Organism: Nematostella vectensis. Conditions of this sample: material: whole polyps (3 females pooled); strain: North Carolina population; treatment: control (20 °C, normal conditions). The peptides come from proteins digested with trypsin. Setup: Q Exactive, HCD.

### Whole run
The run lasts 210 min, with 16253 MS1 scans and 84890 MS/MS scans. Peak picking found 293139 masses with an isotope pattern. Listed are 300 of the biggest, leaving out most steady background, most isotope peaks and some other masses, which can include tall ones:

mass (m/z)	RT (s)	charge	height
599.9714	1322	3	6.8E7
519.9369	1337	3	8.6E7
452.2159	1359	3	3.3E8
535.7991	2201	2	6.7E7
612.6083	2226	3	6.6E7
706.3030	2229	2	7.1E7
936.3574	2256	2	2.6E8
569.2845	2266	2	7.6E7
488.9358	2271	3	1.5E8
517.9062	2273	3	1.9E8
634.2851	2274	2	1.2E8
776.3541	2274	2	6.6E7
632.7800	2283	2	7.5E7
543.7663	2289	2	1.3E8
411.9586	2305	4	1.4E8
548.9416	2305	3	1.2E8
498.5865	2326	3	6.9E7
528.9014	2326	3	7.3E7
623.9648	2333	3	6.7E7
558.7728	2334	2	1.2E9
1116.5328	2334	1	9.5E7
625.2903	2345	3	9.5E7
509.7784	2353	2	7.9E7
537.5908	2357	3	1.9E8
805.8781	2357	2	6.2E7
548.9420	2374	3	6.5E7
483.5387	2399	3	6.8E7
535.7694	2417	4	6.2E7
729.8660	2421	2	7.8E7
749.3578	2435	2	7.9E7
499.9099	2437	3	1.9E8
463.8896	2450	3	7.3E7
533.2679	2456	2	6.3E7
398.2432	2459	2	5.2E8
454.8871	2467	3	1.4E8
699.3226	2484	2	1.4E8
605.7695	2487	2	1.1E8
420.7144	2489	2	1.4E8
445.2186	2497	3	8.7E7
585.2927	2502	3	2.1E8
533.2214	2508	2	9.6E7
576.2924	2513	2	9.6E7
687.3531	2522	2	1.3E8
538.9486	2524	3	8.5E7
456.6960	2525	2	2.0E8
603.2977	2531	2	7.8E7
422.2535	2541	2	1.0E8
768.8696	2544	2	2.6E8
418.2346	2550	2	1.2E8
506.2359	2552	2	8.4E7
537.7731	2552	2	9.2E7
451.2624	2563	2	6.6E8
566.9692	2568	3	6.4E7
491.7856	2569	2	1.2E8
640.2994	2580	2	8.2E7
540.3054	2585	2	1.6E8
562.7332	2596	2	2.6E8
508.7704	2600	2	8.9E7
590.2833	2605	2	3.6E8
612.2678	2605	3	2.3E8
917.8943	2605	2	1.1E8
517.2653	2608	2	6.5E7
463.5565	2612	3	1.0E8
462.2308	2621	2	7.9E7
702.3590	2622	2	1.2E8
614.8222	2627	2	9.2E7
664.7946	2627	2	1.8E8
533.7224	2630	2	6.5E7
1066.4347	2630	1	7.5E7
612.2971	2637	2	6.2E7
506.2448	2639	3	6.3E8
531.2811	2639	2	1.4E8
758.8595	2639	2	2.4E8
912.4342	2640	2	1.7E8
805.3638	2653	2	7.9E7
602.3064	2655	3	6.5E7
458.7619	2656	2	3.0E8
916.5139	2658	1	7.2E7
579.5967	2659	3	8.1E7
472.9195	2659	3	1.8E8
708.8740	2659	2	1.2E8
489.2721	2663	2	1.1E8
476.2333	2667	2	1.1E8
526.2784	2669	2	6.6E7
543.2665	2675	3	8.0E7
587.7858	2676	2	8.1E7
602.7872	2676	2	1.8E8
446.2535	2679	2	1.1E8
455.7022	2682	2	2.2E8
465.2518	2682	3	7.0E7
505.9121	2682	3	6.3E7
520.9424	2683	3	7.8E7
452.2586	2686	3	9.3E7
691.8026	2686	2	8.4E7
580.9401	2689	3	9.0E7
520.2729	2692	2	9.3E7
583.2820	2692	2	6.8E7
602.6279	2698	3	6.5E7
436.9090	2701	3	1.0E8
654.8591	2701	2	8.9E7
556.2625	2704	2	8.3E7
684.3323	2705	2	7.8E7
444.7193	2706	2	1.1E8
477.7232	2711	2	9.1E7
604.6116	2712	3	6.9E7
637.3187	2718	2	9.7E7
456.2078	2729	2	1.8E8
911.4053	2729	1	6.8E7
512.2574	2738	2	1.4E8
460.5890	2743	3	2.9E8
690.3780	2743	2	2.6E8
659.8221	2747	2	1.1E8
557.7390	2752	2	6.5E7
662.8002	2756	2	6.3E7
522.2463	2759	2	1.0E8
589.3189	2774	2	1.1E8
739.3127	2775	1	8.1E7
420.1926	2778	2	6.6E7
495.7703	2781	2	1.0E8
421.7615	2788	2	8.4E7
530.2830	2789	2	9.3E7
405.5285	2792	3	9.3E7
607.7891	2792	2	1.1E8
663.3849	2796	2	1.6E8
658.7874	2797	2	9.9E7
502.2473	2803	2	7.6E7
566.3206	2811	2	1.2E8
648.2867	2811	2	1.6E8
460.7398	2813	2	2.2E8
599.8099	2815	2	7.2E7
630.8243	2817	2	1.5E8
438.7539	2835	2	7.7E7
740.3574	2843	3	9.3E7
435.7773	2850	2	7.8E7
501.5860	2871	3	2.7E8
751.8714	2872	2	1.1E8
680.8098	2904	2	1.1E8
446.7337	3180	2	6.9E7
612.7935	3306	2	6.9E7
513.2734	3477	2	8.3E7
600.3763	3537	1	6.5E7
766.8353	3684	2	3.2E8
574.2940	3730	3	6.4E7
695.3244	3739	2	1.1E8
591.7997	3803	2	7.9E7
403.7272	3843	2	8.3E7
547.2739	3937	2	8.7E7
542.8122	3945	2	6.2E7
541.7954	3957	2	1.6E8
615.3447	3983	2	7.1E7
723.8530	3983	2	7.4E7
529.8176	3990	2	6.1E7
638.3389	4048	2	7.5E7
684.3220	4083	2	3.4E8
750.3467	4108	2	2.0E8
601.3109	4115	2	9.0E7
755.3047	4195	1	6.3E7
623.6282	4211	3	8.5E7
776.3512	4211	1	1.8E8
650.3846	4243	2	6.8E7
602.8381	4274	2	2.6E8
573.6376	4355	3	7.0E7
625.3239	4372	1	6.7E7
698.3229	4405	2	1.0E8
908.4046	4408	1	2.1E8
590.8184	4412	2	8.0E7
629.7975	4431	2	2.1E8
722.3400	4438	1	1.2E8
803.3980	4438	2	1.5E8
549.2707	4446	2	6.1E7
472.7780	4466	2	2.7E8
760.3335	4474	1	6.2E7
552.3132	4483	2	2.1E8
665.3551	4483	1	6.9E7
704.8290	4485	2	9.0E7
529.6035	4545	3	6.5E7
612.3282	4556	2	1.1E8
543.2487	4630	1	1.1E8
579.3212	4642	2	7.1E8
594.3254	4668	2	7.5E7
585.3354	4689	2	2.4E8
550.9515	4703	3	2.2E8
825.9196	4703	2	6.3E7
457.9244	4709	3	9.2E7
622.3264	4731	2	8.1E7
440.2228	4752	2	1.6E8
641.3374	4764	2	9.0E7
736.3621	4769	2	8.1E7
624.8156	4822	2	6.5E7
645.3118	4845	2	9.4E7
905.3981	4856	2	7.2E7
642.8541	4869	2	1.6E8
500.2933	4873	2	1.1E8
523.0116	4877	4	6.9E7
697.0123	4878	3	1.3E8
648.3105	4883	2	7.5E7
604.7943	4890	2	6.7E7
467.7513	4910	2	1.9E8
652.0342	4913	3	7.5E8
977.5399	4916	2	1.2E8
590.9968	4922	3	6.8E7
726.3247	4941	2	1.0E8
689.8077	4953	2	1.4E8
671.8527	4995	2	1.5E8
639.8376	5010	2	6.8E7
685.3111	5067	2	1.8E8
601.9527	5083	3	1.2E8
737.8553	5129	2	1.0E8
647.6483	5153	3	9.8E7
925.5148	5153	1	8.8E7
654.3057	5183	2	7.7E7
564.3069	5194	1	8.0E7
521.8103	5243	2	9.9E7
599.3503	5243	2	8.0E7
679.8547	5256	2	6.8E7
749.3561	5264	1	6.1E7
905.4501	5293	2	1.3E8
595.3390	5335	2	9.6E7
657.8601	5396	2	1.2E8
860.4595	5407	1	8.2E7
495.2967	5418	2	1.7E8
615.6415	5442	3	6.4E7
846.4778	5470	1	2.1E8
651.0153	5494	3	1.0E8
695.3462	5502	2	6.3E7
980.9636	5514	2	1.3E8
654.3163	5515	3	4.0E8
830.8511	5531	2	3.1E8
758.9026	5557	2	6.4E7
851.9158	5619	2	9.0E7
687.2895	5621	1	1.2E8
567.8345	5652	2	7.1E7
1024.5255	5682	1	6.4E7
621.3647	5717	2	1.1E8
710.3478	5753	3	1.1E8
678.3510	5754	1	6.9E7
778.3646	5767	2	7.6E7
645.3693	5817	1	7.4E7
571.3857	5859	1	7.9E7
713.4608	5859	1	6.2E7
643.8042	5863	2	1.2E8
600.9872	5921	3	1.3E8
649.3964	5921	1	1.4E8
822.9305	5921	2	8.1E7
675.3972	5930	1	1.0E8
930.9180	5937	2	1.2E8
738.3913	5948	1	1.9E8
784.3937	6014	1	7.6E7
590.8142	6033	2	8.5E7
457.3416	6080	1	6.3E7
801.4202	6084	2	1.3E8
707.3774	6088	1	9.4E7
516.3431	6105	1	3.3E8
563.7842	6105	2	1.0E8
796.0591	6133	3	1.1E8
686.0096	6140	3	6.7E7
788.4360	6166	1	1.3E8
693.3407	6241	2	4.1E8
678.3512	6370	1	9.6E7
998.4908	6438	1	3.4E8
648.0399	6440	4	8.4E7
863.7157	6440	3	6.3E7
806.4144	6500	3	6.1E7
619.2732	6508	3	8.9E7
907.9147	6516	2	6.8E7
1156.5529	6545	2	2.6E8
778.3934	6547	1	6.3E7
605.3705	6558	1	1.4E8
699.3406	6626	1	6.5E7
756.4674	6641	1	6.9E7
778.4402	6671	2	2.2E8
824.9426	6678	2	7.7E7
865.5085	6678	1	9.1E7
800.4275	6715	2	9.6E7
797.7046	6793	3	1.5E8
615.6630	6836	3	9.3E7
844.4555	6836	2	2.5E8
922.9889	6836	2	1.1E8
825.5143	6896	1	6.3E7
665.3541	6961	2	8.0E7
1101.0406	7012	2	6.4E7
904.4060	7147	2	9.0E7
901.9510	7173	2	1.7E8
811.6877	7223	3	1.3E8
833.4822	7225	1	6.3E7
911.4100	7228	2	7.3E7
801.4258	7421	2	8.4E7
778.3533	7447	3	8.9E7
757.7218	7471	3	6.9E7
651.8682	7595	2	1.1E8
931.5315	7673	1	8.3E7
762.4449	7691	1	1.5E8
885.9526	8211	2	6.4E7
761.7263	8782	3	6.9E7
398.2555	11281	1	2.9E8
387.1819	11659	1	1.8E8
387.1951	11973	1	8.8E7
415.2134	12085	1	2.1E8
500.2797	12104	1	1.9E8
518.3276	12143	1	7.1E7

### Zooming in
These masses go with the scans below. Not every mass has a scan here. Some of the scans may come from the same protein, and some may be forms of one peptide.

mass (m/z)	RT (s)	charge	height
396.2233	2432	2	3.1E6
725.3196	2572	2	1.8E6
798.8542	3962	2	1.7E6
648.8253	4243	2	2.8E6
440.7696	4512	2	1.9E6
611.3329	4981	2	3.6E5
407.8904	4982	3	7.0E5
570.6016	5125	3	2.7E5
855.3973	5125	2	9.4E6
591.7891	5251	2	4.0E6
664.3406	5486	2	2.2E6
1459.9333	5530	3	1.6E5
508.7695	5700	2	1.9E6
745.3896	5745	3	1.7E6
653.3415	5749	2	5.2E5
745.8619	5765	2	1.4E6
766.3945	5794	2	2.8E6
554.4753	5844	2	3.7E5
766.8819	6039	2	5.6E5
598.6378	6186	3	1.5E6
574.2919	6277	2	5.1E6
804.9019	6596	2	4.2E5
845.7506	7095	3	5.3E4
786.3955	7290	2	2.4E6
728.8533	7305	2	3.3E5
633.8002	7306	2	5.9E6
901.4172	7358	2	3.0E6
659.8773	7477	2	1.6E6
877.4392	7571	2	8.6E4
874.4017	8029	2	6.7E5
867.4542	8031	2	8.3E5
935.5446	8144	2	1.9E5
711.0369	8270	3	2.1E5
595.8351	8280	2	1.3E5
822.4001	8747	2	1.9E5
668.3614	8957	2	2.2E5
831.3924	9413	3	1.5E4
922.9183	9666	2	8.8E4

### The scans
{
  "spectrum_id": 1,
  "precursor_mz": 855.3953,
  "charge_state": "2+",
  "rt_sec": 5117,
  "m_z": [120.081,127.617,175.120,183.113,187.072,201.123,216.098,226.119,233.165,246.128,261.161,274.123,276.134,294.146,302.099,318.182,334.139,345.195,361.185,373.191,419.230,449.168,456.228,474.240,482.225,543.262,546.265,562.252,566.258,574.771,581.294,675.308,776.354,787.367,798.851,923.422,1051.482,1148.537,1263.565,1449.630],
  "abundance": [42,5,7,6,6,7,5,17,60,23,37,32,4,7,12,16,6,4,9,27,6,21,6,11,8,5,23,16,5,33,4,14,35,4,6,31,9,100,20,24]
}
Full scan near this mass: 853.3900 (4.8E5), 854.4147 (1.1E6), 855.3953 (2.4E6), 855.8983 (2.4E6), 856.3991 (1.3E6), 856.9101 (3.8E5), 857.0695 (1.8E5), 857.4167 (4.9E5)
Likeliest peptide: LFGEDPQFTEGQGER (prob. 99%)
Source protein: Uncharacterized protein (NEMVEDRAFT_v1g246312, A7SN52)
Peak annotations: 1148.537 is y10, 233.165 is a2, 120.081 is imm. F, 261.161 is b2, 776.354 is y7, 574.771 is y10^2, 923.422 is y8, 373.191 is int(PQF), 1449.630 is y13, 546.265 is y5, 449.168 is int(FGED), 1263.565 is y11, 226.119 is int(PQ), 562.252 is b5, 318.182 is b3, 675.308 is y6, 302.099 is int(GED), 474.240 is int(PQFT), 361.185 is y3, 1051.482 is y9, 175.120 is y1, 187.072 is int(GE), 334.139 is int(FGE), 798.851 is y14^2, 566.258 is y10-17^2, 276.134 is int(QF), 787.367 is b7

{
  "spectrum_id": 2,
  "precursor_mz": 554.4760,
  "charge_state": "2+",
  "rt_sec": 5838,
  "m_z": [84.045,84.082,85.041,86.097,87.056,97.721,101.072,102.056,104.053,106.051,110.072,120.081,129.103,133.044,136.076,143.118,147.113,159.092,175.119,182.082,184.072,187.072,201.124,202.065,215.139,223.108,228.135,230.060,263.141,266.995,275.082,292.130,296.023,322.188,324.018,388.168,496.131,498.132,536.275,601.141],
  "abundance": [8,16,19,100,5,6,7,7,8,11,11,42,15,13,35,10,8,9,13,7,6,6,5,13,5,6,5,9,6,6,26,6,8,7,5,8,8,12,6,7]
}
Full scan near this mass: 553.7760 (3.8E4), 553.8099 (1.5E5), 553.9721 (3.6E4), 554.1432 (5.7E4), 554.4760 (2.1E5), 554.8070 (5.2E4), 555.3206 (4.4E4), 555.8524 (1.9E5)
Likeliest peptide: unknown

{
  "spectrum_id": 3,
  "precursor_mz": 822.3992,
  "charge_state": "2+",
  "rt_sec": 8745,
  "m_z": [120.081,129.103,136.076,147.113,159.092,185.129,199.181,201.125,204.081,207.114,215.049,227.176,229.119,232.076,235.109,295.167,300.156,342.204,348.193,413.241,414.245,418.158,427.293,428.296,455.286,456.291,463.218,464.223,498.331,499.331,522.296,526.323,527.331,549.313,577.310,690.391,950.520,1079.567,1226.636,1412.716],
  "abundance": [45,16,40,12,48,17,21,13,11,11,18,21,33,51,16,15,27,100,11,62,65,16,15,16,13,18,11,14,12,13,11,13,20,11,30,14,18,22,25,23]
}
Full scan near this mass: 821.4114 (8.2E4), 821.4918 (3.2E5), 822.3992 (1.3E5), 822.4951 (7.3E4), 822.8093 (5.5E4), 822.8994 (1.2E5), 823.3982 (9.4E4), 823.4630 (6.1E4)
Likeliest peptide: AC[+57.0215]WFESELVDFLK (prob. 99%)
Source protein: Dynamin-type G domain-containing protein (NEMVEDRAFT_v1g101013, A7S1L1)
Peak annotations: 342.204 is int(ELV), 232.076 is b2, 159.092 is imm. W, 120.081 is imm. F, 1226.636 is y10, 1412.716 is y11, 1079.567 is y9, 950.520 is y8, 129.103 is y1-18, 418.158 is b3, 147.113 is y1, 204.081 is a2, 522.296 is y4

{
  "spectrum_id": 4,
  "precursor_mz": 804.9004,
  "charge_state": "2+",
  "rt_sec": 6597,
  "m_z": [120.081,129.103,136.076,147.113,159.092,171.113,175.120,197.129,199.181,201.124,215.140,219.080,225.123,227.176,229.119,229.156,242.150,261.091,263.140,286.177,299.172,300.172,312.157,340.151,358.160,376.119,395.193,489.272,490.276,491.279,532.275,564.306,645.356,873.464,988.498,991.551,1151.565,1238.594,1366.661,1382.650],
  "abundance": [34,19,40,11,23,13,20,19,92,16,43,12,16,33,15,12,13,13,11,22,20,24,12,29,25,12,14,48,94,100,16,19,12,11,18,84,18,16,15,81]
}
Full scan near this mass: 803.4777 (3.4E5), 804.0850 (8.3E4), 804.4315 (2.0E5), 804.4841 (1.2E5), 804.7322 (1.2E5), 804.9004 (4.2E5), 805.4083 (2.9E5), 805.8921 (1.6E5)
Likeliest peptide: EIDMEPYTELGLAK (prob. 90%)
Source protein: ubiquitinyl hydrolase 1 (NEMVEDRAFT_v1g172156, A7SMM5)
Peak annotations: 991.551 is y9, 215.140 is a2, 136.076 is imm. Y, 340.151 is b3-18, 358.160 is b3, 129.103 is y1-18, 225.123 is b2-18, 201.124 is y2-17, 1366.661 is y12, 242.150 is int(GLA), 376.119 is int(DME), 147.113 is y1

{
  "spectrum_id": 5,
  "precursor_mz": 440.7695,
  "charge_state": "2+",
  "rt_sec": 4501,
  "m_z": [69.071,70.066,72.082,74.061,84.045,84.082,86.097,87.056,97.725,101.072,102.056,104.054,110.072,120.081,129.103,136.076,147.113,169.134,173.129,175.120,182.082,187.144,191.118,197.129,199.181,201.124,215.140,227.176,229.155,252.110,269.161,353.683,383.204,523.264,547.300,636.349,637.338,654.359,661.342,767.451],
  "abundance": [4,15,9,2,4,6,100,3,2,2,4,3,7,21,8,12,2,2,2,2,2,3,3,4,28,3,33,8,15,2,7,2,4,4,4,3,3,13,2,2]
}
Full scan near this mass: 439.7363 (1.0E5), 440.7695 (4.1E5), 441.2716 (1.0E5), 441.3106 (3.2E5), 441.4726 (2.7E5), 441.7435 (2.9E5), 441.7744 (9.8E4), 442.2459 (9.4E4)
Likeliest peptide: no reliable match

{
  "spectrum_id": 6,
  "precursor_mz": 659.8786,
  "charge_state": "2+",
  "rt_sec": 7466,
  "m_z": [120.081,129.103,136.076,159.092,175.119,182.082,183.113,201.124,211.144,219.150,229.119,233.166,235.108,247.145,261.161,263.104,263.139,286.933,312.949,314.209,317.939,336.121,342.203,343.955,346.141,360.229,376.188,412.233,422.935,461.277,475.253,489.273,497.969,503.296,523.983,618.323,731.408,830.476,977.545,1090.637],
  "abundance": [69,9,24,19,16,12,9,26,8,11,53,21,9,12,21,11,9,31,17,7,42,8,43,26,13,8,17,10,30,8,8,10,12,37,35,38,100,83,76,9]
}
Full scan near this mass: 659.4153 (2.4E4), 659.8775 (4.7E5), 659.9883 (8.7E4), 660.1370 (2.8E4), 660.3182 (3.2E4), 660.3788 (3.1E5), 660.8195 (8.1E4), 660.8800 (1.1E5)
Likeliest peptide: LDIFVLDNTLR (prob. 99%)
Source protein: Uncharacterized protein (NEMVEDRAFT_v1g246312, A7SN52)
Peak annotations: 731.408 is y6, 830.476 is y7, 977.545 is y8, 120.081 is imm. F, 229.119 is b2, 342.203 is b3, 618.323 is y5, 503.296 is y4, 201.124 is a2, 233.166 is int(IF-28), 261.161 is int(IF), 376.188 is int(DIF), 175.119 is y1, 247.145 is int(FV), 219.150 is int(FV-28), 489.273 is b4, 1090.637 is y9, 461.277 is a4, 475.253 is int(DIFV), 360.229 is int(IFV), 314.209 is a3

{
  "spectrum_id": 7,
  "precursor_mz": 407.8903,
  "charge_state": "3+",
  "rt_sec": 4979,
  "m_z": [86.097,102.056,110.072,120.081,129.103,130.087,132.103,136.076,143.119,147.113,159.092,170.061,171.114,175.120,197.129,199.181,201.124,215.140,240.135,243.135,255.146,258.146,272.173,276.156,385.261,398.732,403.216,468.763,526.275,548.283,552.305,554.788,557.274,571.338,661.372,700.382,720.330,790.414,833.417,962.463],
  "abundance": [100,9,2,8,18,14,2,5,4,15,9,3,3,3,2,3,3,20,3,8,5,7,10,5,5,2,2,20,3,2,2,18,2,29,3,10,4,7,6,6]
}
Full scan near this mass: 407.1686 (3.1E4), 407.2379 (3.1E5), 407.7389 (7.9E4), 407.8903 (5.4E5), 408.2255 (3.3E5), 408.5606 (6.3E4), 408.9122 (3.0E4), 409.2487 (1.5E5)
Likeliest peptide: LGDIRDYLEK (prob. 99%)
Source protein: 26S proteasome non-ATPase regulatory subunit 7 (NEMVEDRAFT_v1g161920, A7RRK5)
Peak annotations: 86.097 is imm. L/I, 215.140 is int(LE-28), 468.763 is y7^2, 129.103 is y1-18, 554.788 is y9^2, 147.113 is y1, 130.087 is y1-17, 102.056 is imm. E, 243.135 is int(LE), 258.146 is a3, 833.417 is b7, 276.156 is y2, 136.076 is imm. Y, 143.119 is a2, 171.114 is b2, 526.275 is y8^2, 403.216 is y6-18^2, 552.305 is y4, 548.283 is int(IRDY)

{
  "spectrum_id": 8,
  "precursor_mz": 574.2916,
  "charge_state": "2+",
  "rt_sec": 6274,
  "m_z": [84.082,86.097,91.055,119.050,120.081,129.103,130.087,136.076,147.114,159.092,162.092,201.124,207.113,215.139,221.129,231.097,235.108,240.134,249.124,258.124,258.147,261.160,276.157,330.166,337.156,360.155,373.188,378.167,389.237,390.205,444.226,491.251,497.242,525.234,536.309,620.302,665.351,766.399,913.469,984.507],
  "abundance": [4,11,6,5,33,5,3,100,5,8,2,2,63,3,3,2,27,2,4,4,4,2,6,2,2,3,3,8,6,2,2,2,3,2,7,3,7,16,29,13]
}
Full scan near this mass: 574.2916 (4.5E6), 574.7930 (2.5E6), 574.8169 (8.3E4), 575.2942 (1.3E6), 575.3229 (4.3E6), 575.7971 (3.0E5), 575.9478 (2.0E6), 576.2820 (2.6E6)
Likeliest peptide: YAFTEFLEK (prob. 99%)
Source protein: Uncharacterized protein (NEMVEDRAFT_v1g246312, A7SN52)
Peak annotations: 136.076 is imm. Y, 207.113 is a2, 120.081 is imm. F, 913.469 is y7, 235.108 is b2, 766.399 is y6, 984.507 is y8, 86.097 is imm. L/I, 378.167 is int(FTE), 665.351 is y5, 536.309 is y4, 276.157 is y2, 389.237 is y3, 129.103 is y1-18, 147.114 is y1, 258.147 is y2-18, 249.124 is int(FT), 84.082 is imm. K-17, 360.155 is int(FTE-18), 221.129 is int(FT-28), 130.087 is y1-17, 491.251 is int(TEFL), 525.234 is int(FTEF), 390.205 is int(EFL), 261.160 is int(FL), 231.097 is int(TE)

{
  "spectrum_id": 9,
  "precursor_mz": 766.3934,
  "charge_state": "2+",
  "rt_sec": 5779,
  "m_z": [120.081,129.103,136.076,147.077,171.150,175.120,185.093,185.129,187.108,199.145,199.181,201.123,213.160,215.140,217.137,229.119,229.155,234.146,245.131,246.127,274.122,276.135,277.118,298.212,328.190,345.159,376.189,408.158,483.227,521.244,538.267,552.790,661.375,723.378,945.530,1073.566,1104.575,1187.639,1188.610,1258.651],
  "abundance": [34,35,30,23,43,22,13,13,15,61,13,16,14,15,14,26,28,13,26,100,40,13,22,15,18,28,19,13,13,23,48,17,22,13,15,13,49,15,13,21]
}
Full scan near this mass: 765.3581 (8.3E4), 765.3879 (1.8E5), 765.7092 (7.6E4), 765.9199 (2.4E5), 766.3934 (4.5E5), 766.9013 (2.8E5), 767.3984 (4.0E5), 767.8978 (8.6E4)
Likeliest peptide: C[+57.0215]LANGANGIWAGLSK (prob. 90%)
Source protein: Uncharacterized protein (NEMVEDRAFT_v1g246312, A7SN52)
Peak annotations: 246.127 is a2, 274.122 is b2, 129.103 is y1-18, 345.159 is b3, 661.375 is y6, 1258.651 is y13, 1187.639 is y12, 945.530 is y9, 1073.566 is y11, 234.146 is y2

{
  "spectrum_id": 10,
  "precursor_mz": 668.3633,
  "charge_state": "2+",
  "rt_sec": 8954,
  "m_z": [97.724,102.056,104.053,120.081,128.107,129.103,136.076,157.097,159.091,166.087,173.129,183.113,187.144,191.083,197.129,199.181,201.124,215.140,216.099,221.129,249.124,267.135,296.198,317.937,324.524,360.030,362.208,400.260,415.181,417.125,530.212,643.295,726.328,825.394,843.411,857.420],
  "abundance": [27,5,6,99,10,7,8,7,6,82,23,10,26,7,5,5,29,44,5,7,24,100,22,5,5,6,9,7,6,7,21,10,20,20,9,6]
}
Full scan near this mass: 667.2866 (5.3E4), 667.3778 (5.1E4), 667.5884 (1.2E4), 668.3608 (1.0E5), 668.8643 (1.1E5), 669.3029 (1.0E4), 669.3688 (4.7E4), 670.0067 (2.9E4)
Likeliest peptide: no confident match

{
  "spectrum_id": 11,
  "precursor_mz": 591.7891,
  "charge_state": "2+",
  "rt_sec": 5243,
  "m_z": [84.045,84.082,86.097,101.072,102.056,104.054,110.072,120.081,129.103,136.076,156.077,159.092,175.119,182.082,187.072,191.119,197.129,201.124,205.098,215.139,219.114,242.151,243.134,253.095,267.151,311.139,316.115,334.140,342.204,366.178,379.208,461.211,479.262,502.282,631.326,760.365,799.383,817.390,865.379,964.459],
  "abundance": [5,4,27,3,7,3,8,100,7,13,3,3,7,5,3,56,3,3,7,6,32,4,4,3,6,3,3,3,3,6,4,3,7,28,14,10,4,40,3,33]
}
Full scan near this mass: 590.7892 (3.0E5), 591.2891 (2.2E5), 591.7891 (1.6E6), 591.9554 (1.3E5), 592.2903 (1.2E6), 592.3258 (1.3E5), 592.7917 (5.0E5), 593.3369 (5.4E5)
Likeliest peptide: AFFGEEPVMR (prob. 99%)
Source protein: Uncharacterized protein (NEMVEDRAFT_v1g246312, A7SN52)
Peak annotations: 120.081 is imm. F, 191.119 is a2, 817.390 is y7, 964.459 is y8, 219.114 is b2, 502.282 is y4, 631.326 is y5, 760.365 is y6, 205.098 is int(FG), 175.119 is y1, 102.056 is imm. E, 366.178 is b3, 84.045 is imm. E-18, 799.383 is y7-18, 334.140 is int(FGE), 197.129 is int(PV), 187.072 is int(GE), 104.054 is imm. M, 316.115 is int(GEE)

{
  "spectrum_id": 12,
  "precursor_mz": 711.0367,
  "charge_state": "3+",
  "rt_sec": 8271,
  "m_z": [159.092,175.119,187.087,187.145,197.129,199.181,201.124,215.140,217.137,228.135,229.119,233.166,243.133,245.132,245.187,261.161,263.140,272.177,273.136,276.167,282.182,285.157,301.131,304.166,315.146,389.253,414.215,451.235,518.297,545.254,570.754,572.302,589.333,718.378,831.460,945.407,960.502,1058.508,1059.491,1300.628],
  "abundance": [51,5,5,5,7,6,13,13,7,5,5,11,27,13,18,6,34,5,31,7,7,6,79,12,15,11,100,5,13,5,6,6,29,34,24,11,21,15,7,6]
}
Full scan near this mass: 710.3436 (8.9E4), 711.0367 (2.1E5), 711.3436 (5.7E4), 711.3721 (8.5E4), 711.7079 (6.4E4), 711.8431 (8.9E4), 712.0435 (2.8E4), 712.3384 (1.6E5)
Likeliest peptide: SKENLEDEILELEAEITR (prob. 99%)
Source protein: Dynamin-type G domain-containing protein (NEMVEDRAFT_v1g101013, A7S1L1)
Peak annotations: 718.378 is y6, 589.333 is y5, 831.460 is y7, 960.502 is y8, 1058.508 is b9, 518.297 is y4, 389.253 is y3, 945.407 is b8, 276.167 is y2, 572.302 is b5, 1300.628 is b11, 175.119 is y1

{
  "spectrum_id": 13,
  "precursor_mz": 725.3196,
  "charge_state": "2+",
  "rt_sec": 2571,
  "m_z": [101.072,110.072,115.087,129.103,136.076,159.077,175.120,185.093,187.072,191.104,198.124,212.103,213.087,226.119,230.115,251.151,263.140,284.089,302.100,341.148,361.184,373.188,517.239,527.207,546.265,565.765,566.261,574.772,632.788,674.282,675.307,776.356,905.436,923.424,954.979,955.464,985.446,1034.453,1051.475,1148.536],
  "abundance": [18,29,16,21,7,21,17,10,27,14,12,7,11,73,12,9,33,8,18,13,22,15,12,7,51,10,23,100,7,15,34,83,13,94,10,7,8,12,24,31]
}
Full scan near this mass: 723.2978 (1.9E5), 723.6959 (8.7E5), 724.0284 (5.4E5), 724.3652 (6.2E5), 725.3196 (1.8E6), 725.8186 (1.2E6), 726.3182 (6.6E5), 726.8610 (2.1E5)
Relative to scan 1, this peptide measures about 260.15 Da lighter. The peaks in common include that scan's y3, y5, y6, y7, y8, y9, y10 and y10^2. Moved by the same mass: scan 1's b5 to 302.100 (b3 here), b7 to 527.207 (b5 here).
Likeliest peptide: GEDPQFTEGQGER (prob. 99%)
Source protein: Uncharacterized protein (NEMVEDRAFT_v1g246312, A7SN52)
Peak annotations: 574.772 is y10^2, 923.424 is y8, 776.356 is y7, 226.119 is int(PQ), 546.265 is y5, 675.307 is y6, 1148.536 is y10, 187.072 is b2, 1051.475 is y9, 566.261 is y10-17^2, 361.184 is y3, 159.077 is a2, 101.072 is imm. Q, 302.100 is b3, 175.120 is y1, 674.282 is b6, 373.188 is int(PQF), 341.148 is int(DPQ), 198.124 is int(PQ-28), 1034.453 is y9-17, 517.239 is y9-18^2, 213.087 is int(DP), 565.765 is y10-18^2, 185.093 is int(DP-28), 284.089 is b3-18, 527.207 is b5

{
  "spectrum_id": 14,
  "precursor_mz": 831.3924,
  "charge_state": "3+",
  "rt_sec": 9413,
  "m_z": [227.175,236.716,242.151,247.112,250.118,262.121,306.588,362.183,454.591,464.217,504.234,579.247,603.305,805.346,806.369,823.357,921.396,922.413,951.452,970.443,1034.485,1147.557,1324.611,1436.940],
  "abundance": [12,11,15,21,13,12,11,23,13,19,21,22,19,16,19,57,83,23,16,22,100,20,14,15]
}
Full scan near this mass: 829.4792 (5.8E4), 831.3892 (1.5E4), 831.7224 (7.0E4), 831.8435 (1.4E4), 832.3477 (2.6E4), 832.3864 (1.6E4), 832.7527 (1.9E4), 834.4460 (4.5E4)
Likeliest peptide: EQHDALEFFNNLLDNLDEGMK (prob. 90%)
Source protein: ubiquitinyl hydrolase 1 (NEMVEDRAFT_v1g172156, A7SMM5)
Peak annotations: 1034.485 is y9, 921.396 is y8, 823.357 is b7, 579.247 is y5, 1147.557 is y10, 806.369 is y7, 464.217 is y4, 805.346 is b7-18, 227.175 is int(LL), 262.121 is int(FN)

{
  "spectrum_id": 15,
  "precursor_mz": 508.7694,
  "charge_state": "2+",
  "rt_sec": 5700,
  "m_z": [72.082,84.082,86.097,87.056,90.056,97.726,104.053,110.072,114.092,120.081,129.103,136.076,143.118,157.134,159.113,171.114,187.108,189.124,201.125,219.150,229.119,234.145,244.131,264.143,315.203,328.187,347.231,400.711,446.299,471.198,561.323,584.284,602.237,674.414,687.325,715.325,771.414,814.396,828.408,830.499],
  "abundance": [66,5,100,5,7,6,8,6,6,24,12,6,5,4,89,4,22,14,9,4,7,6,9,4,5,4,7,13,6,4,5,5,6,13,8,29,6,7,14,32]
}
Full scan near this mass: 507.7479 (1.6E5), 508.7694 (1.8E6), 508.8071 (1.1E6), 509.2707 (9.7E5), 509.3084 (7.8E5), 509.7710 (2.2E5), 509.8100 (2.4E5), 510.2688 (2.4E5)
Likeliest peptide: IGFEHMIVA (prob. 98%)
Source protein: Uncharacterized protein (NEMVEDRAFT_v1g246312, A7SN52)
Peak annotations: 86.097 is imm. L/I, 72.082 is imm. V, 715.325 is b6, 120.081 is imm. F, 189.124 is y2, 828.408 is b7, 687.325 is a6, 104.053 is imm. M, 90.056 is y1, 110.072 is imm. H, 143.118 is a2, 584.284 is b5, 471.198 is int(GFEH), 171.114 is b2

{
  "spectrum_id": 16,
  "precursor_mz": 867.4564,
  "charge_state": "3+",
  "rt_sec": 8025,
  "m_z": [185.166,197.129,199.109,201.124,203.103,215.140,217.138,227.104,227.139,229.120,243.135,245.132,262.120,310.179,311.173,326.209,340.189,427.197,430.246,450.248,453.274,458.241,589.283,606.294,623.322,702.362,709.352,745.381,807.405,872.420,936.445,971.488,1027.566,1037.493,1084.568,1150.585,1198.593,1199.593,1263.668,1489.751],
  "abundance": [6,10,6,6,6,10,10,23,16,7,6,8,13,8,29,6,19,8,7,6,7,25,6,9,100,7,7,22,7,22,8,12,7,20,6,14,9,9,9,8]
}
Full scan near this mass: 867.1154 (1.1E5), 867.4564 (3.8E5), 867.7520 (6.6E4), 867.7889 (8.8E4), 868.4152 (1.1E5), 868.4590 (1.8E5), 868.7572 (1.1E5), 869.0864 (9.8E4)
Likeliest peptide: M[+15.9949]KELGIGN[+0.9840]AIIEIDLVYNGIDYK as its M+2 isotope (prob. 80%) or M[+15.9949]KELGIGNAIIEIDLVYNGIDYK as its M+3 isotope (prob. 10%)
Source protein: Uncharacterized protein (NEMVEDRAFT_v1g246312, A7SN52)
Peak annotations (first sequence): 745.381 is b7, 872.420 is y7, 971.488 is y8, 1199.593 is y10, 310.179 is y2, 709.352 is y6, 1084.568 is y9

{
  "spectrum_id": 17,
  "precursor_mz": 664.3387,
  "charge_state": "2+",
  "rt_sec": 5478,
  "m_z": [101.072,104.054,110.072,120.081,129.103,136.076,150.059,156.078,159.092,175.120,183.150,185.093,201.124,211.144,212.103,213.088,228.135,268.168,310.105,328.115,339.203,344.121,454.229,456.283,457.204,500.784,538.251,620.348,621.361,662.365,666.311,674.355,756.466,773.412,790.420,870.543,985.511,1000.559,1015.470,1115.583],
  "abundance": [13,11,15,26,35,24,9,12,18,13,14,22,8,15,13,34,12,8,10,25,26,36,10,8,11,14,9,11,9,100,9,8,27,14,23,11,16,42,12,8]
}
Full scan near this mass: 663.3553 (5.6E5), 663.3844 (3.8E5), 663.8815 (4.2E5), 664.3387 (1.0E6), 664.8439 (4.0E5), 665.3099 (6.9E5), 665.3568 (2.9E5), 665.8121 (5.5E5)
Likeliest peptide: DPDPLQPIYGGR (prob. 80%)
Source protein: a variant or close relative of Uncharacterized protein (NEMVEDRAFT_v1g246312, A7SN52), if the peptide is right
Peak annotations: 662.365 is y6, 1000.559 is y9, 213.088 is b2, 339.203 is int(PLQ), 328.115 is b3, 136.076 is imm. Y, 790.420 is y7, 185.093 is a2, 211.144 is int(PL), 183.150 is int(PL-28), 500.784 is y9^2, 175.120 is y1, 101.072 is imm. Q, 454.229 is int(DPLQ), 310.105 is b3-18, 666.311 is b6, 538.251 is b5, 1115.583 is y10

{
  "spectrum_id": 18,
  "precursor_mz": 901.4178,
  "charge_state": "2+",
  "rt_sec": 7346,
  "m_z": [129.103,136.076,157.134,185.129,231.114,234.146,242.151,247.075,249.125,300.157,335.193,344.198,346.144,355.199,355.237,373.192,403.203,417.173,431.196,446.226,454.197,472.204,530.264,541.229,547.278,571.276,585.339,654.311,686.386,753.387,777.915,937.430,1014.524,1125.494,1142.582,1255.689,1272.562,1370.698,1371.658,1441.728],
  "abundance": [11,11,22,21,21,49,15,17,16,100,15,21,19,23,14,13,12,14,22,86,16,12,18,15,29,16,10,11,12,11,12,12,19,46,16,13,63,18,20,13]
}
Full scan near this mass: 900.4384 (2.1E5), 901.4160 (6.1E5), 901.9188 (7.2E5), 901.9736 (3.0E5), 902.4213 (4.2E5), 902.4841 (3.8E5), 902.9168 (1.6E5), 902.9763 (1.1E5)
Likeliest peptide: ALDMVFGMDQFTPDSK (prob. 99%)
Source protein: a variant or close relative of Uncharacterized protein (NEMVEDRAFT_v1g246312, A7SN52)
Peak annotations: 300.157 is b3, 446.226 is y4, 1272.562 is y11, 234.146 is y2, 1125.494 is y10, 547.278 is y5, 431.196 is b4, 157.134 is a2, 185.129 is b2, 231.114 is int(FT-18), 346.144 is int(DMV), 530.264 is b5, 247.075 is int(DM), 249.125 is int(FT), 403.203 is a4, 937.430 is y8, 129.103 is y1-18

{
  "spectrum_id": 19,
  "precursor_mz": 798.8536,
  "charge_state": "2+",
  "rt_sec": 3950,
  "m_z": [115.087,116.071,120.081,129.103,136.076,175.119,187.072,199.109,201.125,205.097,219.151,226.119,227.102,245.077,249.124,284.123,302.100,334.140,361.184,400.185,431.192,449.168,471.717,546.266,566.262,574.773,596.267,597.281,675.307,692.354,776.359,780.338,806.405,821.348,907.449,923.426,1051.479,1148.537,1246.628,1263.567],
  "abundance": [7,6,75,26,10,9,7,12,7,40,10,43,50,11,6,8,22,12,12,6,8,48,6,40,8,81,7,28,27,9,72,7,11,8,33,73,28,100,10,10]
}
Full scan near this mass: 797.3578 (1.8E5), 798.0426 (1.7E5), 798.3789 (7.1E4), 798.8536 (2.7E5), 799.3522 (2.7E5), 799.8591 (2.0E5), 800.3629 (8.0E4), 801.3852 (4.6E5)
Compared with scan 1, the neutral mass is about 113.08 Da lighter. Shared peaks include scan 1's y5, y6, y7, y8, y9, y10, y10^2 and y11. Moved by the same mass: that scan's b3 to 205.097 (b2 here), b5 to 449.168 (b4 here).
Likeliest peptide: FGEDPQFTEGQGER (prob. 99%)
Source protein: Uncharacterized protein (NEMVEDRAFT_v1g246312, A7SN52)
Peak annotations: 1148.537 is y10, 574.773 is y10^2, 120.081 is imm. F, 923.426 is y8, 776.359 is y7, 449.168 is b4, 226.119 is int(PQ), 546.266 is y5, 205.097 is b2, 1051.479 is y9, 675.307 is y6, 302.100 is int(GED), 334.140 is b3, 361.184 is y3, 245.077 is int(ED), 1263.567 is y11, 175.119 is y1, 566.262 is y10-17^2, 821.348 is b7, 187.072 is int(GE), 249.124 is int(FT)

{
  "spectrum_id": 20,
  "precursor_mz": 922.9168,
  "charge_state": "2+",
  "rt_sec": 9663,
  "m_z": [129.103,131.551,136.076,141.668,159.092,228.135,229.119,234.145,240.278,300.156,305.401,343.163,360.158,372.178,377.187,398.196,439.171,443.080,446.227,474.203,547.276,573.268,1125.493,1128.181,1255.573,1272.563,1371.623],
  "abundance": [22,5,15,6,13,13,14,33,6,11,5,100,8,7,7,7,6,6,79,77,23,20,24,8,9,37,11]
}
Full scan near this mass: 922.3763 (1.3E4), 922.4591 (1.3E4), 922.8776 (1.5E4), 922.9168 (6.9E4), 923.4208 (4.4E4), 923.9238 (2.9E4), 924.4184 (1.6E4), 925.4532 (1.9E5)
Against scan 18, the neutral mass is about 43.00 Da heavier. The peaks in common include that scan's y2, y4, y5, y10 and y11. Moved by the same mass: that scan's b3 to 343.163, b4 to 474.203, b5 to 573.268.
Likeliest peptide: [+43.0058]-ALDMVFGMDQFTPDSK (prob. 90%)
Source protein: a variant or close relative of Uncharacterized protein (NEMVEDRAFT_v1g246312, A7SN52)
Peak annotations: 343.163 is b3, 446.227 is y4, 474.203 is b4, 1272.563 is y11, 234.145 is y2, 1125.493 is y10, 547.276 is y5, 129.103 is y1-18, 573.268 is b5, 229.119 is int(LD), 228.135 is b2, 1371.623 is y12, 360.158 is int(LDM)

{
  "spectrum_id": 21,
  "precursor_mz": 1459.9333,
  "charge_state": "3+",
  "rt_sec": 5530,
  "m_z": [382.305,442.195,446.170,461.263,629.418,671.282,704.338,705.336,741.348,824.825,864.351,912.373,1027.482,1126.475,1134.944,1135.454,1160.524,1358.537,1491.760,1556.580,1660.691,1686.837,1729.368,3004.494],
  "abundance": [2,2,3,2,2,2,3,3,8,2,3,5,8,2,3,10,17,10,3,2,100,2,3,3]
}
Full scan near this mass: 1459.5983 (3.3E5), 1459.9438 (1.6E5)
Likeliest peptide: no confident match

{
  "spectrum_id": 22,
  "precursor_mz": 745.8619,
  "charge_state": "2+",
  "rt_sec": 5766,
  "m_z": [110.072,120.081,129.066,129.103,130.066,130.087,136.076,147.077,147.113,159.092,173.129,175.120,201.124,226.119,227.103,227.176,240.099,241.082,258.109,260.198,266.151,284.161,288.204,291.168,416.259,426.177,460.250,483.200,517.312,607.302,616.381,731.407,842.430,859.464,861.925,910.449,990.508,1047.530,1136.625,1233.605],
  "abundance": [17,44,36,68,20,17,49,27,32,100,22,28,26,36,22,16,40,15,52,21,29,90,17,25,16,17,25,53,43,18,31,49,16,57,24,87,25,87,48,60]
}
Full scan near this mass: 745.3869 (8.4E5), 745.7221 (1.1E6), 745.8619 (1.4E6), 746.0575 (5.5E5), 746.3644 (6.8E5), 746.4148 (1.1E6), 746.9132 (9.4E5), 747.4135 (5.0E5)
Likeliest peptide: EQWGMQDVTQLR (prob. 99%)
Source protein: Uncharacterized protein (NEMVEDRAFT_v1g246312, A7SN52)
Peak annotations: 159.092 is imm. W, 1047.530 is y9, 1233.605 is y10, 859.464 is y7, 483.200 is b4-18, 258.109 is b2, 731.407 is y6, 517.312 is y4, 240.099 is b2-18, 616.381 is y5, 175.120 is y1, 201.124 is int(VT), 990.508 is y8, 173.129 is int(VT-28), 426.177 is b3-18, 288.204 is y2, 416.259 is y3, 241.082 is b2-17

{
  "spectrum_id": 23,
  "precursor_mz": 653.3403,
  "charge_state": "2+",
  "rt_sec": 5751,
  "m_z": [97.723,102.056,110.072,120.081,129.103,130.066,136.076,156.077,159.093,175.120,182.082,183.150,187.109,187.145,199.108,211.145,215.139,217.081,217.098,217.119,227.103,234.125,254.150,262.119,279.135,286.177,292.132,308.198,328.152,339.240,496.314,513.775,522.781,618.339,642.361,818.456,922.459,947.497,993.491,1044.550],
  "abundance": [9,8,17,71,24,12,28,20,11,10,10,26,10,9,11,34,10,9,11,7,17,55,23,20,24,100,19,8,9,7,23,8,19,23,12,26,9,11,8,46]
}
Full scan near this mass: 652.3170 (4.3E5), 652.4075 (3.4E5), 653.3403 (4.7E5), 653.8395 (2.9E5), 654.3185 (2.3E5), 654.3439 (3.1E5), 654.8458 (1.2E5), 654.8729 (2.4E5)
Likeliest peptide: NFPETVGVWTR (prob. 99%)
Source protein: Uncharacterized protein (NEMVEDRAFT_v1g246312, A7SN52)
Peak annotations: 120.081 is imm. F, 234.125 is a2, 1044.550 is y9, 818.456 is y7, 618.339 is y5, 262.119 is b2, 522.781 is y9^2, 947.497 is y8, 159.093 is imm. W, 175.120 is y1, 328.152 is int(PET), 513.775 is y9-18^2, 102.056 is imm. E

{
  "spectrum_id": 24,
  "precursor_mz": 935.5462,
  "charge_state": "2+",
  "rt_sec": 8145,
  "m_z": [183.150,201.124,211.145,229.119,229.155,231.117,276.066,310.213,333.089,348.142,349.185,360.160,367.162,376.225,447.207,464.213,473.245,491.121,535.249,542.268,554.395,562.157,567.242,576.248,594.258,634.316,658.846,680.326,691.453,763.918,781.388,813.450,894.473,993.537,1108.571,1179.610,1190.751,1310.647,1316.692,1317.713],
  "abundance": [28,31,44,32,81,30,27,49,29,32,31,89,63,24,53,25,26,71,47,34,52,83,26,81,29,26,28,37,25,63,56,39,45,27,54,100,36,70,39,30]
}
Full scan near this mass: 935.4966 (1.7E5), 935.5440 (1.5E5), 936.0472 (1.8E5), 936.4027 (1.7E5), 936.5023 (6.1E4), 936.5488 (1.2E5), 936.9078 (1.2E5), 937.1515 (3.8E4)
Likeliest peptide: PGPDEAITTVVVHPIVLL (prob. 90%)
Source protein: 26S proteasome non-ATPase regulatory subunit 7 (NEMVEDRAFT_v1g161920, A7RRK5)
Peak annotations: 367.162 is b4, 763.918 is b15^2, 554.395 is y5, 310.213 is int(PIV), 813.450 is b16^2, 1316.692 is b13, 680.326 is b7, 1190.751 is y11, 658.846 is b13^2, 567.242 is b6, 691.453 is y6

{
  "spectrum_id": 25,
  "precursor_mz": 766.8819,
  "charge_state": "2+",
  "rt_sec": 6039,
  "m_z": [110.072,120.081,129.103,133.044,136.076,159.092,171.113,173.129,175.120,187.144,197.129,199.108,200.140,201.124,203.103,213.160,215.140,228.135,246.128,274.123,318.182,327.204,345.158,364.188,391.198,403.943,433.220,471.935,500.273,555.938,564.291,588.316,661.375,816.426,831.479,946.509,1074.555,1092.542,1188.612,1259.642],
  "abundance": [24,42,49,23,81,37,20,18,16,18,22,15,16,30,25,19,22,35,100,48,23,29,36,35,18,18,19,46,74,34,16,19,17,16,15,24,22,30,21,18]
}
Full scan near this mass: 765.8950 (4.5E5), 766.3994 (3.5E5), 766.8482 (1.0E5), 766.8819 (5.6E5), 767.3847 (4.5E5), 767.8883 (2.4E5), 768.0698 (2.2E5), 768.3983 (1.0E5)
Compared with scan 9, the neutral mass is about 0.98 Da heavier. Shared peaks include that scan's b2, b3 and y6. Moved by the same mass: that scan's y9 to 946.509, y11 to 1074.555, y12 to 1188.612, y13 to 1259.642.
Likeliest peptide: C[+57.0215]LANGAN[+0.9840]GIWAGLSK (prob. 80%)
Source protein: Uncharacterized protein (NEMVEDRAFT_v1g246312, A7SN52), if the peptide is right
Peak annotations: 246.128 is a2, 500.273 is y10-18^2, 129.103 is y1-18, 274.123 is b2, 159.092 is imm. W, 345.158 is b3, 946.509 is y9, 133.044 is a1, 1074.555 is y11, 1188.612 is y12, 1259.642 is y13, 661.375 is y6, 831.479 is y8

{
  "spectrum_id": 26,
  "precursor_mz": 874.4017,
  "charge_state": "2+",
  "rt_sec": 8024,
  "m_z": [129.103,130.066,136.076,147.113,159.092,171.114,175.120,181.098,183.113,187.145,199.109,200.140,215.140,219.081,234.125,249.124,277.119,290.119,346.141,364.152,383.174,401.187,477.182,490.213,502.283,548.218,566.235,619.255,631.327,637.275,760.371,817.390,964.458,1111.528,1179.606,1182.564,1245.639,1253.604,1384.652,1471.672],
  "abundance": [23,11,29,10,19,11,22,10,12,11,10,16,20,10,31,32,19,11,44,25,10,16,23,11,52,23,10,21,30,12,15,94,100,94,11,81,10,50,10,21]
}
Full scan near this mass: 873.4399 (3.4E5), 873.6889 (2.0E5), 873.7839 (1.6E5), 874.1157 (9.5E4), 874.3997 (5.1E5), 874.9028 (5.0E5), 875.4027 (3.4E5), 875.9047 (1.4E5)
Relative to scan 11, the neutral mass is about 565.23 Da heavier. Recurring here: scan 11's y1, y4, y5, y6, y7 and y8.
Likeliest peptide: EFSMAAFFGEEPVMR (prob. 99%)
Source protein: Uncharacterized protein (NEMVEDRAFT_v1g246312, A7SN52)
Peak annotations: 964.458 is y8, 817.390 is y7, 1111.528 is y9, 1182.564 is y10, 502.283 is y4, 1253.604 is y11, 346.141 is b3-18, 249.124 is a2, 631.327 is y5, 364.152 is b3, 477.182 is b4-18, 548.218 is b5-18, 175.120 is y1, 619.255 is b6-18, 1471.672 is y13, 277.119 is b2, 760.371 is y6, 637.275 is b6, 290.119 is int(SMA), 1384.652 is y12, 566.235 is b5, 219.081 is int(SM)

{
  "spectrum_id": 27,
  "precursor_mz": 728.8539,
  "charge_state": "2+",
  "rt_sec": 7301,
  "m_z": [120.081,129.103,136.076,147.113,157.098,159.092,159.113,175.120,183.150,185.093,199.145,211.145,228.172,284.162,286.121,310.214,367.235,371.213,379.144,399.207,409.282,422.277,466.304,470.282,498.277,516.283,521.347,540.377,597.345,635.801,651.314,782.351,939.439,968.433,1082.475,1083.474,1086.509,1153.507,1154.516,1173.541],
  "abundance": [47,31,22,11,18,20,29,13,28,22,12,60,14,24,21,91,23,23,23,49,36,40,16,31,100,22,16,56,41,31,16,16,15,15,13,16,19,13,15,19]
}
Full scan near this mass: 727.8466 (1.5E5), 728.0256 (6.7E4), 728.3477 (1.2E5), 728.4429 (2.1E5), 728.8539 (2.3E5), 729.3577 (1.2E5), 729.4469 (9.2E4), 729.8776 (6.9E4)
Likeliest peptide: no peptide assigned

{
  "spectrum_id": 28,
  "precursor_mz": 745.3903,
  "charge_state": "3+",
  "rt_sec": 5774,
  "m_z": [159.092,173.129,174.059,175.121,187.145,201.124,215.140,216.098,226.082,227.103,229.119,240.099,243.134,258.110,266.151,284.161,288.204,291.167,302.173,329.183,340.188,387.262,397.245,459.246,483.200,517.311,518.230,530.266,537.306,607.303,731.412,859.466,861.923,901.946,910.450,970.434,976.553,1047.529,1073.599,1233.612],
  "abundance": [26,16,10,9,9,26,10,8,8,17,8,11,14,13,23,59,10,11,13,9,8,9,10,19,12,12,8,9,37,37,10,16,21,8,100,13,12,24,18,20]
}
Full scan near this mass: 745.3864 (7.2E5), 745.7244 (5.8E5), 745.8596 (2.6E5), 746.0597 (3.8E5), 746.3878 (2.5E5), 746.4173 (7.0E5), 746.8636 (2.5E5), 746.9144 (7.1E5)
Likeliest peptide: LSTLPPEDRPFGIVYEESGK (prob. 90%)
Source protein: Uncharacterized protein (NEMVEDRAFT_v1g246312, A7SN52)
Peak annotations: 910.450 is y16^2, 284.161 is b3-18, 201.124 is b2, 861.923 is y15^2, 173.129 is a2, 302.173 is b3, 291.167 is y3, 397.245 is b4-18

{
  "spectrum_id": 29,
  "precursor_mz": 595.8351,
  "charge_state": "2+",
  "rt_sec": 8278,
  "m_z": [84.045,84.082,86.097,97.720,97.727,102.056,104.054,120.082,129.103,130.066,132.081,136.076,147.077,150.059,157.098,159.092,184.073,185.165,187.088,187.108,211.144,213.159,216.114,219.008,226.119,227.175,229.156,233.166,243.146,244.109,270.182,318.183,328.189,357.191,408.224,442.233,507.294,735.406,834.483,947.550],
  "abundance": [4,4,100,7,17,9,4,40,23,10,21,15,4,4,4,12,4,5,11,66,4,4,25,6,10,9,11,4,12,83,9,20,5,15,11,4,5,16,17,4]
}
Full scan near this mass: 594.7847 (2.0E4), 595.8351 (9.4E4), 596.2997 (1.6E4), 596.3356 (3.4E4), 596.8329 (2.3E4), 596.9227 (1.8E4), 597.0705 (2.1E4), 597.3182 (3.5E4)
Likeliest peptide: GWLVDLVNKF (prob. 99%)
Source protein: ubiquitinyl hydrolase 1 (NEMVEDRAFT_v1g172156, A7SMM5)
Peak annotations: 86.097 is imm. L/I, 244.109 is b2, 120.082 is imm. F, 216.114 is a2, 834.483 is y7, 735.406 is y6, 357.191 is b3, 159.092 is imm. W, 243.146 is int(NK), 408.224 is y3, 328.189 is int(LVD), 185.165 is int(LV-28), 507.294 is y4, 84.082 is imm. K-17, 947.550 is y8, 213.159 is int(LV), 442.233 is int(DLVN)

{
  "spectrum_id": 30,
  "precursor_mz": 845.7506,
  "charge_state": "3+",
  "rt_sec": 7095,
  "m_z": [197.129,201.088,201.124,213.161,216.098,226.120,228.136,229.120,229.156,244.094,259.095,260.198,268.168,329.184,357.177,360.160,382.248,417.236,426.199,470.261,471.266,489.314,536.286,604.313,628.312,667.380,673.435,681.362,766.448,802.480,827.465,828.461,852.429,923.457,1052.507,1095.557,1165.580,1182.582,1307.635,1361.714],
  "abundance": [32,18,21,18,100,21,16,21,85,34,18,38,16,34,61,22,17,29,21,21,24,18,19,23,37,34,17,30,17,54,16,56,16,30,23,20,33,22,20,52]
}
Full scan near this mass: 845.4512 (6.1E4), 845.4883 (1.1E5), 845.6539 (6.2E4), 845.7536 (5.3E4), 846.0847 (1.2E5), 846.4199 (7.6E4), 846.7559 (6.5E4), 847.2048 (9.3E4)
Likeliest peptide: TFEHIPSEIGAEEAEEVGVEHLL (prob. 90%)
Source protein: 26S proteasome non-ATPase regulatory subunit 7 (NEMVEDRAFT_v1g161920, A7RRK5)
Peak annotations: 628.312 is b5, 667.380 is y6, 1182.582 is b11, 360.160 is b3-18, 766.448 is y7, 382.248 is y3

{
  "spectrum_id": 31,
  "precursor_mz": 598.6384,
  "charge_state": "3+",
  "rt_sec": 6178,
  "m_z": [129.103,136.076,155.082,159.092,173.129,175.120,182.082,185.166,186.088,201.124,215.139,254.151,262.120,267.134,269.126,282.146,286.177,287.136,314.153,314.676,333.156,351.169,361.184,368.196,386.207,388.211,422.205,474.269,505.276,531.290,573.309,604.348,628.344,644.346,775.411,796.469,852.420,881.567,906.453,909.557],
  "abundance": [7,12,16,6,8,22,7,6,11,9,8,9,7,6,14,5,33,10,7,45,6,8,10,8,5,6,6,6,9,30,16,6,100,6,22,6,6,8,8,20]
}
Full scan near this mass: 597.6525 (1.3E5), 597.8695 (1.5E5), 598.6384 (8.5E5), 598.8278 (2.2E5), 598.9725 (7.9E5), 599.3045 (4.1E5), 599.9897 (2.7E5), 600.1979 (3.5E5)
Likeliest peptide: no confident match

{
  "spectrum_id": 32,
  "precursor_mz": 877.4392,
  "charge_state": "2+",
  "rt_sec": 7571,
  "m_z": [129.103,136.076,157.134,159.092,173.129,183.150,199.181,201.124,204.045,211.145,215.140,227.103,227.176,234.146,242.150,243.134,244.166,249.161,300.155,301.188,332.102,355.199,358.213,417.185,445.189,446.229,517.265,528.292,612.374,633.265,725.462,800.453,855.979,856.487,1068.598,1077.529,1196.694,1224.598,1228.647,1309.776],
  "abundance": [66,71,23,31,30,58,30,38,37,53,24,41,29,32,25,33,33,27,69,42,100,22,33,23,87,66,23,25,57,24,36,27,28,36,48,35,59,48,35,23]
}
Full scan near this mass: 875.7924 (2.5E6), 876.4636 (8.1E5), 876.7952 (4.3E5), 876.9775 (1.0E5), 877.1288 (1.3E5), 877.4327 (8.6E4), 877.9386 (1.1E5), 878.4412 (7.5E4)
Likeliest peptide: ALDMVFGIDQFAPDSK (prob. 90%)
Source protein: Uncharacterized protein (NEMVEDRAFT_v1g246312, A7SN52)
Peak annotations: 300.155 is b3, 446.229 is y4, 129.103 is y1-18, 1224.598 is y11, 1077.529 is y10, 234.146 is y2, 517.265 is y5, 157.134 is a2

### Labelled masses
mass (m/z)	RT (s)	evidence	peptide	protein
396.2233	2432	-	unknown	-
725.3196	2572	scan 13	GEDPQFTEGQGER	Uncharacterized protein (A7SN52)
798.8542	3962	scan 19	FGEDPQFTEGQGER	Uncharacterized protein (A7SN52)
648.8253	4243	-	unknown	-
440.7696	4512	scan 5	unknown	-
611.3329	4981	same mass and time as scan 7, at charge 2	LGDIRDYLEK	26S proteasome non-ATPase regulatory subunit 7 (A7RRK5)
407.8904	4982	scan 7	LGDIRDYLEK	26S proteasome non-ATPase regulatory subunit 7 (A7RRK5)
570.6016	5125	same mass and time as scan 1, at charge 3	LFGEDPQFTEGQGER	Uncharacterized protein (A7SN52)
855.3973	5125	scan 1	LFGEDPQFTEGQGER	Uncharacterized protein (A7SN52)
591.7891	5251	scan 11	AFFGEEPVMR	Uncharacterized protein (A7SN52)
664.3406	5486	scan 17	DPDPLQPIYGGR (uncertain)	a variant or close relative of Uncharacterized protein (A7SN52), if the peptide is right
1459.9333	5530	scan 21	unknown	-
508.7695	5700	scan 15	IGFEHMIVA	Uncharacterized protein (A7SN52)
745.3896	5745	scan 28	LSTLPPEDRPFGIVYEESGK	Uncharacterized protein (A7SN52)
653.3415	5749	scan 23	NFPETVGVWTR	Uncharacterized protein (A7SN52)
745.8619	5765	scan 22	EQWGMQDVTQLR	Uncharacterized protein (A7SN52)
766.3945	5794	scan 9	C[+57.0215]LANGANGIWAGLSK	Uncharacterized protein (A7SN52)
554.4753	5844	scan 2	unknown	-
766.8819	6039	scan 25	C[+57.0215]LANGAN[+0.9840]GIWAGLSK (uncertain)	Uncharacterized protein (A7SN52), if the peptide is right
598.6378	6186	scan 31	unknown	-
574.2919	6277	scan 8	YAFTEFLEK	Uncharacterized protein (A7SN52)
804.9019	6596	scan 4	EIDMEPYTELGLAK	ubiquitinyl hydrolase 1 (A7SMM5)
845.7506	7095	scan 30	TFEHIPSEIGAEEAEEVGVEHLL	26S proteasome non-ATPase regulatory subunit 7 (A7RRK5)
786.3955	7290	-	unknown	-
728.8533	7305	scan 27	unknown	-
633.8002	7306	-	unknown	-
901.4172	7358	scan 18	ALDMVFGMDQFTPDSK	a variant or close relative of Uncharacterized protein (A7SN52)
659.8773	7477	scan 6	LDIFVLDNTLR	Uncharacterized protein (A7SN52)
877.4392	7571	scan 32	ALDMVFGIDQFAPDSK	Uncharacterized protein (A7SN52)
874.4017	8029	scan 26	EFSMAAFFGEEPVMR	Uncharacterized protein (A7SN52)
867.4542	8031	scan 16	M[+15.9949]KELGIGN[+0.9840]AIIEIDLVYNGIDYK as its M+2 isotope (uncertain)	Uncharacterized protein (A7SN52)
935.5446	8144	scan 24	PGPDEAITTVVVHPIVLL	26S proteasome non-ATPase regulatory subunit 7 (A7RRK5)
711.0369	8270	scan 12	SKENLEDEILELEAEITR	Dynamin-type G domain-containing protein (A7S1L1)
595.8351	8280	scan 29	GWLVDLVNKF	ubiquitinyl hydrolase 1 (A7SMM5)
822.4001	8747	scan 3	AC[+57.0215]WFESELVDFLK	Dynamin-type G domain-containing protein (A7S1L1)
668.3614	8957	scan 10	unknown	-
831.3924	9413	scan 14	EQHDALEFFNNLLDNLDEGMK	ubiquitinyl hydrolase 1 (A7SMM5)
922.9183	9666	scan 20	[+43.0058]-ALDMVFGMDQFTPDSK	a variant or close relative of Uncharacterized protein (A7SN52)

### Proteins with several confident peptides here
- Scans 1, 6, 8, 9, 11, 13, 15, 16, 18, 19, 20, 22, 23, 26, 28 and 32: 15 peptides of Uncharacterized protein (NEMVEDRAFT_v1g246312, A7SN52) or of its close relatives. Scans 17 and 25 may belong here too.
- Scans 3 and 12: 2 peptides of Dynamin-type G domain-containing protein (NEMVEDRAFT_v1g101013, A7S1L1). These scans cover residues 704-721 and 736-748 of its 757 residues.
- Scans 4, 14 and 29: 3 peptides of ubiquitinyl hydrolase 1 (NEMVEDRAFT_v1g172156, A7SMM5). These scans cover residues 221-230, 1691-1711 and 1830-1843 of its 2489 residues.
- Scans 7, 24 and 30: 3 peptides of 26S proteasome non-ATPase regulatory subunit 7 (NEMVEDRAFT_v1g161920, A7RRK5). These scans cover residues 2-19, 156-178 and 207-216 of its 335 residues.